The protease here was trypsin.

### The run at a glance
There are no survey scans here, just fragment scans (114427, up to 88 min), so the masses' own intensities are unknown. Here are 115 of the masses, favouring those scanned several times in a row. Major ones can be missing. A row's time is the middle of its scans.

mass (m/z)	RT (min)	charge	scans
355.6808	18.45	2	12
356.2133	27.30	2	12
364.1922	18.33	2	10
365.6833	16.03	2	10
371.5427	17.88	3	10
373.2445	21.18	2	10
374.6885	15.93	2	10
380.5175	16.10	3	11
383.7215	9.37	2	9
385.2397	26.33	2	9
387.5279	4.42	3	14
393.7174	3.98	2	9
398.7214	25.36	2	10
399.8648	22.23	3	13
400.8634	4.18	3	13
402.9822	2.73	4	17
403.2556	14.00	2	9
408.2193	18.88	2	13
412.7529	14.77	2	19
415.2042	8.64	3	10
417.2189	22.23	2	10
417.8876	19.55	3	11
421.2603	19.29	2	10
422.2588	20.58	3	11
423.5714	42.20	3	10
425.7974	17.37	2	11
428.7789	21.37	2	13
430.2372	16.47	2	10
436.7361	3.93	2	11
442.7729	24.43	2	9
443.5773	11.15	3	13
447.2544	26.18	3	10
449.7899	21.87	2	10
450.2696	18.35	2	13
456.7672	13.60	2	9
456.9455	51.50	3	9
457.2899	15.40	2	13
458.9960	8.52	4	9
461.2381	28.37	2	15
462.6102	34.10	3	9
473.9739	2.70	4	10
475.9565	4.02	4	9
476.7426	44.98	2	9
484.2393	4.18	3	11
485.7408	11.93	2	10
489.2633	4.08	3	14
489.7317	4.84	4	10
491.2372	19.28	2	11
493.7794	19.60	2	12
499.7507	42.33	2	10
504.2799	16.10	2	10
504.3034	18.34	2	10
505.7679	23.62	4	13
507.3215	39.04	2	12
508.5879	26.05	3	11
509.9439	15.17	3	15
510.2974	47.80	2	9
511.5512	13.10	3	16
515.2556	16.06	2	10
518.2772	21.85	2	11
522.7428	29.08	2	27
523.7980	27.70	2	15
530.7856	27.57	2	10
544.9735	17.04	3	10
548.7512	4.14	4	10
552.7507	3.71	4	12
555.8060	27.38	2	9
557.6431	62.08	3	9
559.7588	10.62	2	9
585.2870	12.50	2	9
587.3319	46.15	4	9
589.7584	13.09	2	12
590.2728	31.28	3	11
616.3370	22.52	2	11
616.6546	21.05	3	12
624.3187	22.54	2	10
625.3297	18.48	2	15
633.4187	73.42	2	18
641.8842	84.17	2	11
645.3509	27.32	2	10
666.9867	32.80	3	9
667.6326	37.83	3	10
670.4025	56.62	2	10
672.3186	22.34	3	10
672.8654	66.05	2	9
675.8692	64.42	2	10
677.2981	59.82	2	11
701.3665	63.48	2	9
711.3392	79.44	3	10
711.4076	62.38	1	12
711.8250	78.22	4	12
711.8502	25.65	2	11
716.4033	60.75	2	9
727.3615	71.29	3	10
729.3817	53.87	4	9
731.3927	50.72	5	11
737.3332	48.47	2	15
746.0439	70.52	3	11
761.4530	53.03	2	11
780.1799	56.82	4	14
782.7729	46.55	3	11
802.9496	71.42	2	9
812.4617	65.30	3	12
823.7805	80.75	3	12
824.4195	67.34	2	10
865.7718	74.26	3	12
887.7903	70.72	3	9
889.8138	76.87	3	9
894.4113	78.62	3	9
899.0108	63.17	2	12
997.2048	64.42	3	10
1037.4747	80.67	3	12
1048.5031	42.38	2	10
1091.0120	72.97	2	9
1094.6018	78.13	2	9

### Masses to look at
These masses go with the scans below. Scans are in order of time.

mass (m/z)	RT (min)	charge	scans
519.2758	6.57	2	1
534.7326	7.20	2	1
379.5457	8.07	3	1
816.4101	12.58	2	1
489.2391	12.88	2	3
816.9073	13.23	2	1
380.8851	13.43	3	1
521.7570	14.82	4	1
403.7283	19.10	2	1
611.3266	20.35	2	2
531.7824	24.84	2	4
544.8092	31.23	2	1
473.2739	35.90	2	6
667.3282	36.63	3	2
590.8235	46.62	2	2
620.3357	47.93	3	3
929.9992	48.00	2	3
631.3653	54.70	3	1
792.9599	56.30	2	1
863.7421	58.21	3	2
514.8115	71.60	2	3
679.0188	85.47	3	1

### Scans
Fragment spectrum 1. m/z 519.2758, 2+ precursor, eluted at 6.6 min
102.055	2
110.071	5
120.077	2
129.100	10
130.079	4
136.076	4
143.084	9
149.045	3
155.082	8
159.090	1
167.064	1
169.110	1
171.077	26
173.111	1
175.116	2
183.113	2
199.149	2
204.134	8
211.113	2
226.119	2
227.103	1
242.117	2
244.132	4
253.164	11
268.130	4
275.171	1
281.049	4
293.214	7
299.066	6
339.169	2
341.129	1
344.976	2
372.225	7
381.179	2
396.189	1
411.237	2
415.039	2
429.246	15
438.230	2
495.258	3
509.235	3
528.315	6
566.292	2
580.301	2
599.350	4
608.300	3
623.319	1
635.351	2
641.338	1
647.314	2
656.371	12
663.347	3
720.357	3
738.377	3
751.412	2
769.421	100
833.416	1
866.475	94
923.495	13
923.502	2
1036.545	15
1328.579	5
Annotation: 204.134 -> y2, 275.171 -> y3, 372.225 -> y4, 429.246 -> y5, 528.315 -> y6, 155.082 -> b2, 242.117 -> b3, 339.169 -> b4, 396.189 -> b5
Shortlist:
1. PGSPGNVGPAGK - fairly high

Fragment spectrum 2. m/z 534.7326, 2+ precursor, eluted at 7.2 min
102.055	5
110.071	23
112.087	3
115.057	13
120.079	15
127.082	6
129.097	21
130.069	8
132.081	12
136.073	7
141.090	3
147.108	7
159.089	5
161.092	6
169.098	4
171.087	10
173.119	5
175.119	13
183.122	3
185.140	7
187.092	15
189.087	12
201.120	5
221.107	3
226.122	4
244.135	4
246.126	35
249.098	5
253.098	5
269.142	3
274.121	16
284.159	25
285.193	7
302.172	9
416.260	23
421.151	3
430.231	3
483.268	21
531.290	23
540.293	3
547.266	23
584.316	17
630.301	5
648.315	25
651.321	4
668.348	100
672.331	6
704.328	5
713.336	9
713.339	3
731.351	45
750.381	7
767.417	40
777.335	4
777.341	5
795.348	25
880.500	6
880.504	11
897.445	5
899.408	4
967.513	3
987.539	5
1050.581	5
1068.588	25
Annotation: 175.119 -> y1, 547.266 -> y5, 648.315 -> y6, 795.348 -> y7, 274.121 -> b2, 421.151 -> b3, 483.268 -> y5-CH4SO, 584.316 -> y6-CH4SO, 630.301 -> y6-H2O, 731.351 -> y7-CH4SO, 777.341 -> y7-H2O, 246.126 -> a2, 112.087 -> imm. R-NH3
Shortlist:
1. SWM[Oxidation]TPM[Oxidation]GAR - high

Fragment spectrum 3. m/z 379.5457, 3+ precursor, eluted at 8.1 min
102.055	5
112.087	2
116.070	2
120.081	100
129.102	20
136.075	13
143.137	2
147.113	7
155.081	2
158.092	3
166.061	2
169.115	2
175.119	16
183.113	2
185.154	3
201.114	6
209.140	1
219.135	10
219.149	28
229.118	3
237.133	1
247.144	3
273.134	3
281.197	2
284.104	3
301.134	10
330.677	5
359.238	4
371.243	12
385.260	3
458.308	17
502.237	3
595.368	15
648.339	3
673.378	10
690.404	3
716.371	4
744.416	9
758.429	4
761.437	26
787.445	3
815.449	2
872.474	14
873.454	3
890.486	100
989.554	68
Annotation: 175.119 -> y1, 371.243 -> y3, 690.404 -> y5, 761.437 -> y6, 890.486 -> y7, 989.554 -> y8, 247.144 -> b2, 158.092 -> y1-NH3, 673.378 -> y5-NH3, 744.416 -> y6-NH3, 872.474 -> y7-H2O, 873.454 -> y7-NH3, 219.149 -> a2, 229.118 -> int VE, 102.055 -> imm. E, 112.087 -> imm. R-NH3, 120.081 -> imm. F, 136.075 -> imm. Y
Shortlist:
1. FVEAYRPVR - high

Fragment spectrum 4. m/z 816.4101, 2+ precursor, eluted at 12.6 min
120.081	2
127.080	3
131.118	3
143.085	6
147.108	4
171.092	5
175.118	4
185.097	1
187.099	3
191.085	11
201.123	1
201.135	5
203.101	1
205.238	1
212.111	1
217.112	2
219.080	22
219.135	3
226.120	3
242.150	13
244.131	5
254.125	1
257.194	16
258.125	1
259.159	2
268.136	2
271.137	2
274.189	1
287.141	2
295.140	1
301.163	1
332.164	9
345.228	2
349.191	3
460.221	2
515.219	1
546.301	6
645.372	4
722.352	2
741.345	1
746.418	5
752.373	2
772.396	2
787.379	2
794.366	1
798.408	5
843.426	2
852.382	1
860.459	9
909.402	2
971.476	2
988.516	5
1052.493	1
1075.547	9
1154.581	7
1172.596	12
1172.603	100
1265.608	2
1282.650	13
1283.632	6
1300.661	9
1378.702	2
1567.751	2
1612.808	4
Annotation: 175.118 -> y1, 274.189 -> y2, 546.301 -> y5, 645.372 -> y6, 746.418 -> y7, 860.459 -> y8, 988.516 -> y9, 1075.547 -> y10, 1172.603 -> y11, 1300.661 -> y12, 219.080 -> b2, 332.164 -> b3, 460.221 -> b4, 843.426 -> y8-NH3, 1154.581 -> y11-H2O, 1282.650 -> y12-H2O, 1283.632 -> y12-NH3, 191.085 -> a2, 201.123 -> int TV, 226.120 -> int QP, 242.150 -> int IQ
Shortlist:
1. SMIQPSQNTVNGTVR - high

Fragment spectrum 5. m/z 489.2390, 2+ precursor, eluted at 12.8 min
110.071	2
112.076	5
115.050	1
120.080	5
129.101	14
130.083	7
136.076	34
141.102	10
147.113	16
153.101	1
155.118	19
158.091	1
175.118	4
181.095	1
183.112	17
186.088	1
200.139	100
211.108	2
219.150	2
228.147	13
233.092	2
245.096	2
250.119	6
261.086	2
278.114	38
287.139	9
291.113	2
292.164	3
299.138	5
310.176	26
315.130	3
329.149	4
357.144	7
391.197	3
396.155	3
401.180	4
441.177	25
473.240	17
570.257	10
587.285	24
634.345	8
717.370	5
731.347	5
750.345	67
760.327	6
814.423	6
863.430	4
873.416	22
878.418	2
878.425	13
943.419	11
Annotation: 147.113 -> y1, 310.176 -> y2, 473.240 -> y3, 587.285 -> y4, 750.345 -> y5, 863.430 -> y6, 391.197 -> b3, 129.101 -> y1-H2O, 292.164 -> y2-H2O, 570.257 -> y4-NH3, 211.108 -> b2-NH3, 200.139 -> a2, 250.119 -> int YN-CO, 278.114 -> int YN, 441.177 -> int YNY, 136.076 -> imm. Y
Shortlist:
1. NIYNYYK - high

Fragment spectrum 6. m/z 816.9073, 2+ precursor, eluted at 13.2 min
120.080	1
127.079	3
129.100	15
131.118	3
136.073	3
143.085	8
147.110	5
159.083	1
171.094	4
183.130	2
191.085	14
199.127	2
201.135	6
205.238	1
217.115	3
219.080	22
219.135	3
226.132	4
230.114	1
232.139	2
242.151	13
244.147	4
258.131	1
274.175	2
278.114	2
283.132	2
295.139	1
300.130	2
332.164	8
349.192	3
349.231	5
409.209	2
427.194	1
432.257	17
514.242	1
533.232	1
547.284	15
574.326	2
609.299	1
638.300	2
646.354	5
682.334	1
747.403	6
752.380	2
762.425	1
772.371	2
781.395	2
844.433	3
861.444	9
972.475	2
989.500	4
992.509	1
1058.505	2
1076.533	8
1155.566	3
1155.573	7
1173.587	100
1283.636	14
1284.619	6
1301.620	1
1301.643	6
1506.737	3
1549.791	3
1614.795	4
Compared with scan 4, this peptide measures about 0.99 Da heavier. Shared peaks include scan 4's b2 and b3. Shifted by that mass: scan 4's y5 to 547.284, y6 to 646.354, y7 to 747.403, y8 to 861.444, y9 to 989.500.
Annotation: 432.257 -> y4, 547.284 -> y5, 646.354 -> y6, 747.403 -> y7, 861.444 -> y8, 989.500 -> y9, 1076.533 -> y10, 1173.587 -> y11, 1301.643 -> y12, 219.080 -> b2, 332.164 -> b3, 772.371 -> b7, 972.475 -> y9-NH3, 1155.573 -> y11-H2O, 1283.636 -> y12-H2O, 1284.619 -> y12-NH3, 191.085 -> a2, 242.151 -> int IQ, 427.194 -> int PSQN
Shortlist:
1. SMIQPSQNTVN[Deamidated]GTVR - high

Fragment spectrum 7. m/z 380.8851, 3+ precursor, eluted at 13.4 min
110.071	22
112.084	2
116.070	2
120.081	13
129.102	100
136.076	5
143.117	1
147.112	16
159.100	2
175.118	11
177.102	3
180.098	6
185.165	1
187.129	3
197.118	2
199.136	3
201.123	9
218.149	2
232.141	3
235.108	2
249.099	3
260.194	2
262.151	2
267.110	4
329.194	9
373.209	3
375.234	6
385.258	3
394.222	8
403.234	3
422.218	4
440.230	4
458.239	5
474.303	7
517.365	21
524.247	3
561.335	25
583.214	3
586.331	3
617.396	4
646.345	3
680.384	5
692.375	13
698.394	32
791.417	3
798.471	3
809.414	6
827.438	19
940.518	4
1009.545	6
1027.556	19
Annotation: 175.118 -> y1, 262.151 -> y2, 375.234 -> y3, 474.303 -> y4, 561.335 -> y5, 698.394 -> y6, 827.438 -> y7, 940.518 -> y8, 1027.556 -> y9, 201.123 -> b2, 680.384 -> y6-H2O, 1009.545 -> y9-H2O, 110.071 -> imm. H
Shortlist:
1. ISLEHSVISR - high

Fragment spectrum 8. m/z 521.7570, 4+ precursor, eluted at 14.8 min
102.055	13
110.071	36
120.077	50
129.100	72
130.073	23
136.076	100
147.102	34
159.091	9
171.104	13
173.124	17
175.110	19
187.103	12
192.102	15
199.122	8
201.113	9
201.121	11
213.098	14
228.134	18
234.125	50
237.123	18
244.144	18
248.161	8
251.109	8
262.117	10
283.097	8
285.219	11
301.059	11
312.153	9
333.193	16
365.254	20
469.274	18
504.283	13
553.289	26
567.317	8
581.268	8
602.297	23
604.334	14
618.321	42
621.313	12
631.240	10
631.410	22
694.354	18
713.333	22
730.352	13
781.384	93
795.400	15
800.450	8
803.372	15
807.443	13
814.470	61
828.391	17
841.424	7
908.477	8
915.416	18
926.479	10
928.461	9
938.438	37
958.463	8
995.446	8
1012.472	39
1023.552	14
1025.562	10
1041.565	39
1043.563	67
Annotation: 828.391 -> y7, 915.416 -> y8, 1012.472 -> y9, 958.463 -> b9, 995.446 -> y9-NH3, 237.123 -> a2, 102.055 -> imm. E, 110.071 -> imm. H, 136.076 -> imm. Y
Shortlist:
1. YTTGDHIGILPSNSDEHVK via the M+1 peak - low

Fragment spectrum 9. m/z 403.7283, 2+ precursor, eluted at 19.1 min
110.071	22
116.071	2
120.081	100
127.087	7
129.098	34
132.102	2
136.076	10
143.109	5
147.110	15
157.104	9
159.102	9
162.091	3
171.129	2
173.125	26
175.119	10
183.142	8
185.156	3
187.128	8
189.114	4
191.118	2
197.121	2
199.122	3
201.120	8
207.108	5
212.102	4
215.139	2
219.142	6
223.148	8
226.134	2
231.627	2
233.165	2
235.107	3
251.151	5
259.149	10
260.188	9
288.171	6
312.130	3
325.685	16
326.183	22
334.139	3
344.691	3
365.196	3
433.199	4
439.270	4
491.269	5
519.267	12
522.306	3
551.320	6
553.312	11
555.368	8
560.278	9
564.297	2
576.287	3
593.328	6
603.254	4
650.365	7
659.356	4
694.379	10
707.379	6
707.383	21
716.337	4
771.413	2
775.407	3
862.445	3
Annotation: 132.102 -> y1, 326.183 -> y3, 439.270 -> y4, 553.312 -> y5, 650.365 -> y6, 325.685 -> y6(2+), 707.383 -> y7, 110.071 -> imm. H
Shortlist:
1. VGPNLHGI - high

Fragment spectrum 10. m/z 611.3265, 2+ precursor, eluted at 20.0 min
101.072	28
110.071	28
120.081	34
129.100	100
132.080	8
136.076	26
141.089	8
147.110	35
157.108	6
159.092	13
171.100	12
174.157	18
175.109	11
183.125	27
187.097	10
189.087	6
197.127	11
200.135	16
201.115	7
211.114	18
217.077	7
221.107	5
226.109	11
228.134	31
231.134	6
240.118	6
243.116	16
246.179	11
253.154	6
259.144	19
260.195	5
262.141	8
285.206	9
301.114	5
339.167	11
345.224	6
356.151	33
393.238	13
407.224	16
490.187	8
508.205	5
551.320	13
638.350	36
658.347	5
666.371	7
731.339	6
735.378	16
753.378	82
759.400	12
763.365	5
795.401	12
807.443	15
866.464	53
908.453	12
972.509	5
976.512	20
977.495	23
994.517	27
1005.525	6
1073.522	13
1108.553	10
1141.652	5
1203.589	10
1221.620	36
Annotation: 147.110 -> y1, 246.179 -> y2, 551.320 -> y5, 638.350 -> y6, 753.378 -> y7, 866.464 -> y8, 994.517 -> y9, 1108.553 -> y10, 228.134 -> b2, 129.100 -> y1-H2O, 735.378 -> y7-H2O, 976.512 -> y9-H2O, 977.495 -> y9-NH3, 339.167 -> b3-NH3, 200.135 -> a2, 101.072 -> imm. Q, 120.081 -> imm. F
Shortlist:
1. LNQIN[Deamidated]SGTFVK - high

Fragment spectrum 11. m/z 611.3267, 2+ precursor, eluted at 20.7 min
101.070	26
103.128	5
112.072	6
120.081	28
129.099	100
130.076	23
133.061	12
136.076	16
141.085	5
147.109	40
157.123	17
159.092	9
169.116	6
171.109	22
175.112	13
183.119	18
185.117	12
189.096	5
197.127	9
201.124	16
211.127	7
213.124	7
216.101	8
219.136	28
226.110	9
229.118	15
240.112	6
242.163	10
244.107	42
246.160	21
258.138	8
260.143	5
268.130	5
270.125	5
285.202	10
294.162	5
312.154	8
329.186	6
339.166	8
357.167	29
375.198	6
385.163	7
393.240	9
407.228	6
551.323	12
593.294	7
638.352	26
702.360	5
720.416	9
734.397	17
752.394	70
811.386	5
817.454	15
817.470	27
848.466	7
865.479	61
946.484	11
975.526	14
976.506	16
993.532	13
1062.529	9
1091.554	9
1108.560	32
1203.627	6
The same precursor as scan 10. A modification may sit on another residue here, which would move the fragments between the two sites. Shared peaks include scan 10's y5, y6 and y10.
Annotation: 551.323 -> y5, 638.352 -> y6, 752.394 -> y7, 865.479 -> y8, 993.532 -> y9, 1108.560 -> y10, 229.118 -> b2, 975.526 -> y9-H2O, 976.506 -> y9-NH3, 1091.554 -> y10-NH3, 339.166 -> b3-H2O, 811.386 -> b8-H2O, 201.124 -> a2, 329.186 -> a3, 101.070 -> imm. Q, 120.081 -> imm. F
Shortlist:
1. LN[Deamidated]QINSGTFVK - high

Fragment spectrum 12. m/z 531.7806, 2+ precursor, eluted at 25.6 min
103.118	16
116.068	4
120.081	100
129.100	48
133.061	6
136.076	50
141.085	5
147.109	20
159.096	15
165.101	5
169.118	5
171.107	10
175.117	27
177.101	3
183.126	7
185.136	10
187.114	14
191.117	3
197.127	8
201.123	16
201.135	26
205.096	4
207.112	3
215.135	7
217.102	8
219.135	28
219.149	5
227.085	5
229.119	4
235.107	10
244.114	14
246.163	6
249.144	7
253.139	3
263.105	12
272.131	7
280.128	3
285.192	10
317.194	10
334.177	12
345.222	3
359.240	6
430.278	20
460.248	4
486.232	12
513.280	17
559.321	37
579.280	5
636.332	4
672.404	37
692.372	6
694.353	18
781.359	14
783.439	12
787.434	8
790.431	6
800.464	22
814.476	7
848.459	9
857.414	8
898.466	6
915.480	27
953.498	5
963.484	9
Annotation: 175.117 -> y1, 317.194 -> y3, 430.278 -> y4, 559.321 -> y5, 672.404 -> y6, 800.464 -> y7, 263.105 -> b2, 783.439 -> y7-NH3, 898.466 -> y8-NH3, 486.232 -> b4-H2O, 235.107 -> a2, 120.081 -> imm. F
Shortlist:
1. FDQLELAAR - high

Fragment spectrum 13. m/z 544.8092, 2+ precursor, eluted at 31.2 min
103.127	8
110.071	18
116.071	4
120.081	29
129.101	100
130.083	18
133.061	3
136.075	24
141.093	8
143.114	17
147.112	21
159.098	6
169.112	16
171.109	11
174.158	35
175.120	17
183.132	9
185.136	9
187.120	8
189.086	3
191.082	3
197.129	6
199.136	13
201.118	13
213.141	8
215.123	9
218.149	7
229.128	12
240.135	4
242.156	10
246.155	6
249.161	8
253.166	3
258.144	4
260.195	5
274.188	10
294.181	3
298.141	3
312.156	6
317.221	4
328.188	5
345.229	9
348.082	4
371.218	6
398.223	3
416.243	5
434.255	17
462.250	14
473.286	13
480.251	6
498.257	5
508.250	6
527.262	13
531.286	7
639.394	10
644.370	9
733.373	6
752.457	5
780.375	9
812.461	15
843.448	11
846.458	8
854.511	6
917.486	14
Annotation: none
Shortlist: none found

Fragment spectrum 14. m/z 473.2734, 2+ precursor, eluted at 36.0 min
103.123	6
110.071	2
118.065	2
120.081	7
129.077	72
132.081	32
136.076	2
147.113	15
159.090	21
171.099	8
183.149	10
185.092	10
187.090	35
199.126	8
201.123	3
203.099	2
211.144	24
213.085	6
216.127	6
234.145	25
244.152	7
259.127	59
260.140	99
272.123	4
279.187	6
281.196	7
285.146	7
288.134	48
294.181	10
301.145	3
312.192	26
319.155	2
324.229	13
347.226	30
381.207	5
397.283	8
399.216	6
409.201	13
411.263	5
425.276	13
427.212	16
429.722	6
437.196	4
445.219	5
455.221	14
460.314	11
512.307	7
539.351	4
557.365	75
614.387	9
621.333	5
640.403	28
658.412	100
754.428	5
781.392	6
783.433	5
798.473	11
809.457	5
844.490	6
Annotation: 147.113 -> y1, 234.145 -> y2, 347.226 -> y3, 460.314 -> y4, 557.365 -> y5, 279.187 -> y5(2+), 658.412 -> y6, 844.490 -> y7, 288.134 -> b2, 539.351 -> y5-H2O, 640.403 -> y6-H2O, 260.140 -> a2, 183.149 -> int PL-CO, 201.123 -> int LS, 211.144 -> int PL, 294.181 -> int TPL-H2O, 312.192 -> int TPL, 324.229 -> int PLL, 425.276 -> int TPLL, 159.090 -> imm. W
Shortlist:
1. TWTPLLSK - high

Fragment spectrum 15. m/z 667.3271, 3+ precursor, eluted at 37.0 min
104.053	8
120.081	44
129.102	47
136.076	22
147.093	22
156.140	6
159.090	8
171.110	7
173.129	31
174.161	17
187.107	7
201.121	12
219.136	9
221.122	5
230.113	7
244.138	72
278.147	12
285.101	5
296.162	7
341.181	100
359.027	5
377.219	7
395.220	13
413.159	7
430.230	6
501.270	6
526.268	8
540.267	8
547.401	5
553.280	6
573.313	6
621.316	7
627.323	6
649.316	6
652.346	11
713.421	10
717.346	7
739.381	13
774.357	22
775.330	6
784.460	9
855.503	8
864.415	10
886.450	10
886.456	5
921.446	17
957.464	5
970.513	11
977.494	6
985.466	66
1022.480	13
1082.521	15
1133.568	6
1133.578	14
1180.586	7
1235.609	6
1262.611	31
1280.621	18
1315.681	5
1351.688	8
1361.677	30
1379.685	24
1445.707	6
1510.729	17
Annotation: 187.107 -> y3(2+), 430.230 -> y4, 501.270 -> y5, 717.346 -> y7, 774.357 -> y8, 921.446 -> y9, 1022.480 -> y10, 864.415 -> b8, 977.494 -> b9, 129.102 -> y1-H2O, 120.081 -> imm. F, 159.090 -> imm. W
Shortlist:
1. GWNVNHGVITFGTDAGPEK via the M+1 peak - fairly high

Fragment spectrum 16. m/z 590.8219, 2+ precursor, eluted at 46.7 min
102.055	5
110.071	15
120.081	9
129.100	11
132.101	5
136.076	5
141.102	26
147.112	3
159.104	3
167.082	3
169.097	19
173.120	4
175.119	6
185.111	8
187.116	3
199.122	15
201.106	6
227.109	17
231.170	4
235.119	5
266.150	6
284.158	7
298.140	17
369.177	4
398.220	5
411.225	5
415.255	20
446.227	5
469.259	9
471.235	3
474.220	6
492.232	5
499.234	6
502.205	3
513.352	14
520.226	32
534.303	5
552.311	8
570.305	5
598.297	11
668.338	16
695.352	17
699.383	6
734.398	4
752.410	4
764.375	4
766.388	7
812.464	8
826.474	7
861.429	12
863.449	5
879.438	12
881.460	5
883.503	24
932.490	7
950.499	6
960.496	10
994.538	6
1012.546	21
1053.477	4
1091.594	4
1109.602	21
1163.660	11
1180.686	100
Annotation: 132.101 -> y1, 231.170 -> y2, 415.255 -> y4, 552.311 -> y5, 699.383 -> y6, 812.464 -> y7, 883.503 -> y8, 1012.546 -> y9, 1109.602 -> y10, 169.097 -> b2, 298.140 -> b3, 369.177 -> b4, 766.388 -> b7, 863.449 -> b8, 534.303 -> y5-H2O, 994.538 -> y9-H2O, 1091.594 -> y10-H2O, 141.102 -> a2, 266.150 -> int PSV-H2O, 284.158 -> int PSV, 398.220 -> int LFH, 411.225 -> int PEAL, 469.259 -> int ALFH, 695.352 -> int PEALFH, 102.055 -> imm. E, 110.071 -> imm. H, 120.081 -> imm. F
Shortlist:
1. APEALFHPSVL - high

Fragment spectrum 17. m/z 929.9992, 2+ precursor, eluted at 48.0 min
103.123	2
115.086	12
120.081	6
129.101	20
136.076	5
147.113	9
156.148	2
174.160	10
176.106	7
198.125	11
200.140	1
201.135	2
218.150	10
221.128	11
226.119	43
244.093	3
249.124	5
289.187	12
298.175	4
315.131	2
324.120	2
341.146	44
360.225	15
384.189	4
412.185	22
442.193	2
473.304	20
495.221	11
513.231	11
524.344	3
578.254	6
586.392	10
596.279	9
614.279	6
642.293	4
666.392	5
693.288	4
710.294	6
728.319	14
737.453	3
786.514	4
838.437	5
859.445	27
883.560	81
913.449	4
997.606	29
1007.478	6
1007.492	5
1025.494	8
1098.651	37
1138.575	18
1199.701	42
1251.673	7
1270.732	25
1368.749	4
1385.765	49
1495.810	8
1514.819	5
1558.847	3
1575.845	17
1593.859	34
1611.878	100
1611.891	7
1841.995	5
Annotation: 147.113 -> y1, 218.150 -> y2, 289.187 -> y3, 360.225 -> y4, 473.304 -> y5, 586.392 -> y6, 786.514 -> y8, 883.560 -> y9, 997.606 -> y10, 1098.651 -> y11, 1199.701 -> y12, 1270.732 -> y13, 1385.765 -> y14, 249.124 -> b2, 129.101 -> y1-H2O, 200.140 -> y2-H2O, 1368.749 -> y14-NH3, 1495.810 -> y15-H2O, 1593.859 -> y16-NH3, 642.293 -> b6-H2O, 221.128 -> a2, 198.125 -> int PQ-CO, 226.119 -> int PQ, 244.093 -> int QD, 298.175 -> int PSL, 315.131 -> int QDA, 341.146 -> int PQD, 412.185 -> int PQDA, 442.193 -> int TPQD, 513.231 -> int PQDAT, 524.344 -> int PSLIL, 614.279 -> int PQDATT, 120.081 -> imm. F
Shortlist:
1. FTPQDATTNPSLILAAAK - high

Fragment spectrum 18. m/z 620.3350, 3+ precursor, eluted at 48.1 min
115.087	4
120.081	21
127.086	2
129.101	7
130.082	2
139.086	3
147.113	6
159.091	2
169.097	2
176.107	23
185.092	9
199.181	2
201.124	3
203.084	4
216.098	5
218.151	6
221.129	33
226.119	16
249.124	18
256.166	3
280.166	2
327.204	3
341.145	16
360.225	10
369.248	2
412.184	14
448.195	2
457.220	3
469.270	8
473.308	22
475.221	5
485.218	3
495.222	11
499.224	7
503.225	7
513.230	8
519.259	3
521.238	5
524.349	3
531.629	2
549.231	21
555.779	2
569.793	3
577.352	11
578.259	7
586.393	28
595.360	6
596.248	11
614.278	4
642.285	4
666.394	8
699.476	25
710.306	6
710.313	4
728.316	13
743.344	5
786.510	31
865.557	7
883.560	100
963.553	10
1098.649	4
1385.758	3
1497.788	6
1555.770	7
The same neutral mass as scan 17, at another charge and at about the same time. Recurring here: scan 17's y2, y4, y5, y6, y8, y9, y11 and y14.
Annotation: 147.113 -> y1, 218.151 -> y2, 360.225 -> y4, 473.308 -> y5, 586.393 -> y6, 699.476 -> y7, 786.510 -> y8, 883.560 -> y9, 1098.649 -> y11, 1385.758 -> y14, 249.124 -> b2, 129.101 -> y1-H2O, 201.124 -> y2-NH3, 865.557 -> y9-H2O, 642.285 -> b6-H2O, 743.344 -> b7-H2O, 221.129 -> a2, 185.092 -> int PS, 216.098 -> int TN, 226.119 -> int PQ, 256.166 -> int LAA, 327.204 -> int LAAA, 341.145 -> int PQD, 369.248 -> int ILAA, 412.184 -> int PQDA, 513.230 -> int PQDAT, 614.278 -> int PQDATT, 120.081 -> imm. F
Shortlist:
1. FTPQDATTNPSLILAAAK - high

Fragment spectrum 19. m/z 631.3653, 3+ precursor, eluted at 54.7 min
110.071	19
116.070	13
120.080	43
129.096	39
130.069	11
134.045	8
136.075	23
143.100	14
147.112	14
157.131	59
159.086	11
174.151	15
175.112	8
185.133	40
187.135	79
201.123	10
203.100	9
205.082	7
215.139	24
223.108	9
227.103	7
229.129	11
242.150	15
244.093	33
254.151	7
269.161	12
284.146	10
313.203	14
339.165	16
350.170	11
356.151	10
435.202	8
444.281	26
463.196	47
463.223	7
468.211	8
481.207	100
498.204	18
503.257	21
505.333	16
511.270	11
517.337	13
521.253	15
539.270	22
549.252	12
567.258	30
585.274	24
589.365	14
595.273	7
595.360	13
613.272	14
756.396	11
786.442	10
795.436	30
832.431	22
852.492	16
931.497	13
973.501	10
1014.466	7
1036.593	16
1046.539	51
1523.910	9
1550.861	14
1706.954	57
Annotation: none
Shortlist: unassigned

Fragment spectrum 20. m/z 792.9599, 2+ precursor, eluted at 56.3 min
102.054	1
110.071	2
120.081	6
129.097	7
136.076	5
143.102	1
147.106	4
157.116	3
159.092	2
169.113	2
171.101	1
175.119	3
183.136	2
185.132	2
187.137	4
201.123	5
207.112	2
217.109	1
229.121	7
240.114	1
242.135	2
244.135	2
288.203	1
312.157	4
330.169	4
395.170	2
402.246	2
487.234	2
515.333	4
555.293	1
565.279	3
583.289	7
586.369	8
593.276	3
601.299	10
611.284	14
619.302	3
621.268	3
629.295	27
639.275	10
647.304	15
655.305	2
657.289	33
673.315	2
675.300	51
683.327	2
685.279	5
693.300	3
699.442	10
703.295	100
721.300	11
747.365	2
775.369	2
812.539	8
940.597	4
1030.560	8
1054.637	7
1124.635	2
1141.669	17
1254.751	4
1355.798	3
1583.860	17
Annotation: 175.119 -> y1, 288.203 -> y2, 402.246 -> y3, 515.333 -> y4, 586.369 -> y5, 699.442 -> y6, 812.539 -> y7, 940.597 -> y8, 1054.637 -> y9, 1141.669 -> y10, 1254.751 -> y11, 1355.798 -> y12, 229.121 -> b2, 330.169 -> b3, 1124.635 -> y10-NH3, 312.157 -> b3-H2O, 201.123 -> a2, 102.054 -> imm. E
Shortlist:
1. VETLSNQLLALNLR via the M+1 peak - high

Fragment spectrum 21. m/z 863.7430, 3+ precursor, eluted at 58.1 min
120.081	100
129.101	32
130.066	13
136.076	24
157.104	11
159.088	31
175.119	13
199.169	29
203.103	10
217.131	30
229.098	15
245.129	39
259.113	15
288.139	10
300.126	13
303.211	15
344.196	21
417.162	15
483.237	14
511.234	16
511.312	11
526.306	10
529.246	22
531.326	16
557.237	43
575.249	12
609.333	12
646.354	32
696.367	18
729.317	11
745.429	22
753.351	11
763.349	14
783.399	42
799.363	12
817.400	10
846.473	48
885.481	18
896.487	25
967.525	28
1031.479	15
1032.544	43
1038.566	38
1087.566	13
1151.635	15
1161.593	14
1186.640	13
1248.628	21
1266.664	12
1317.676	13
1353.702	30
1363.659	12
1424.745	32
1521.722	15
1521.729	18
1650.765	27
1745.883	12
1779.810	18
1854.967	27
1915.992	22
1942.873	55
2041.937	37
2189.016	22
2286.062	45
Annotation: 175.119 -> y1, 303.211 -> y2, 531.326 -> y4, 646.354 -> y5, 745.429 -> y6, 846.473 -> y7, 1032.544 -> y8, 1161.593 -> y9, 1248.628 -> y10, 1363.659 -> y11, 1521.722 -> y13, 1650.765 -> y14, 1779.810 -> y15, 1942.873 -> y16, 2041.937 -> y17, 2189.016 -> y18, 2286.062 -> y19, 129.101 -> a2, 245.129 -> int FP, 344.196 -> int VFP, 417.162 -> int EEGT, 120.081 -> imm. F, 136.076 -> imm. Y
Shortlist:
1. GVFPFVYEEGTDSEWTVDVEKR - high

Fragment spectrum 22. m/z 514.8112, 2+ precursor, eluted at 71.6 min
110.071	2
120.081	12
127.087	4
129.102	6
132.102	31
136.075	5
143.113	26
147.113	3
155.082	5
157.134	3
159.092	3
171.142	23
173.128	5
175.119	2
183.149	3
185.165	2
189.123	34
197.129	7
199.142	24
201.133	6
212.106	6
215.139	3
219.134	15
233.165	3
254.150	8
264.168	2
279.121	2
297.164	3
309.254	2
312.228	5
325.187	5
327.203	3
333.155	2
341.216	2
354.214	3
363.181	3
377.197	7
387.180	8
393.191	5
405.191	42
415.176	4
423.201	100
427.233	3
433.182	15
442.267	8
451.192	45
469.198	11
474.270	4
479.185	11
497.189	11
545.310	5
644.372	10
Annotation: 132.102 -> y1, 189.123 -> y2, 442.267 -> y5, 199.142 -> b2, 312.228 -> b3, 644.372 -> b7, 254.150 -> int GPV, 325.187 -> int AGPV, 333.155 -> int FGAG, 120.081 -> imm. F
Shortlist:
1. VVIFGAGPVGL - high

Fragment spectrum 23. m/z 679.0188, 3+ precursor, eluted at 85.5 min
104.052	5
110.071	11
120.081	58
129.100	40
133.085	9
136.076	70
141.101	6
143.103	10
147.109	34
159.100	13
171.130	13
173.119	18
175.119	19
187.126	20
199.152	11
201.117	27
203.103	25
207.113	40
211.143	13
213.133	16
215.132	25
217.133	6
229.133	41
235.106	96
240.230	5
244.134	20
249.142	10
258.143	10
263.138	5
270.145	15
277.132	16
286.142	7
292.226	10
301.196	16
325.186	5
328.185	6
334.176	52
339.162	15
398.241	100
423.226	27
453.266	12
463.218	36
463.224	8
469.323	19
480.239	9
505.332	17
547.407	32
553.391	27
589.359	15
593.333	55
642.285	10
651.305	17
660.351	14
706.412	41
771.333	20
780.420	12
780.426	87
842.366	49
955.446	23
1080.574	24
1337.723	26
Annotation: 423.226 -> y3, 593.333 -> y5, 706.412 -> y6, 1080.574 -> y10, 642.285 -> b6, 771.333 -> b7, 842.366 -> b8, 955.446 -> b9, 129.100 -> y1-H2O, 258.143 -> y2-H2O, 104.052 -> imm. M, 120.081 -> imm. F
Shortlist:
1. VPANEMEAISSSLLGIFEK - fairly high

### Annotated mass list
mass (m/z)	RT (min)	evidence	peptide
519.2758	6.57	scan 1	PGSPGNVGPAGK
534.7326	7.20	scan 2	SWM[Oxidation]TPM[Oxidation]GAR
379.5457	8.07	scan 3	FVEAYRPVR
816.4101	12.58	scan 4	SMIQPSQNTVNGTVR
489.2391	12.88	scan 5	NIYNYYK
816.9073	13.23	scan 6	SMIQPSQNTVN[Deamidated]GTVR
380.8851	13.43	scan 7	ISLEHSVISR
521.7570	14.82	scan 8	YTTGDHIGILPSNSDEHVK via the M+1 peak (uncertain)
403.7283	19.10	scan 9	VGPNLHGI
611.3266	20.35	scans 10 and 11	LNQIN[Deamidated]SGTFVK
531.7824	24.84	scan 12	FDQLELAAR
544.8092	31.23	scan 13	unknown
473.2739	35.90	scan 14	TWTPLLSK
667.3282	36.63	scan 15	GWNVNHGVITFGTDAGPEK via the M+1 peak
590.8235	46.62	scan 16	APEALFHPSVL
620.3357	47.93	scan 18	FTPQDATTNPSLILAAAK
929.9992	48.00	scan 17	FTPQDATTNPSLILAAAK
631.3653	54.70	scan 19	unknown
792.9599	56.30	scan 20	VETLSNQLLALNLR via the M+1 peak
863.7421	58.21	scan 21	GVFPFVYEEGTDSEWTVDVEKR
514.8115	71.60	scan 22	VVIFGAGPVGL
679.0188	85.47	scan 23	VPANEMEAISSSLLGIFEK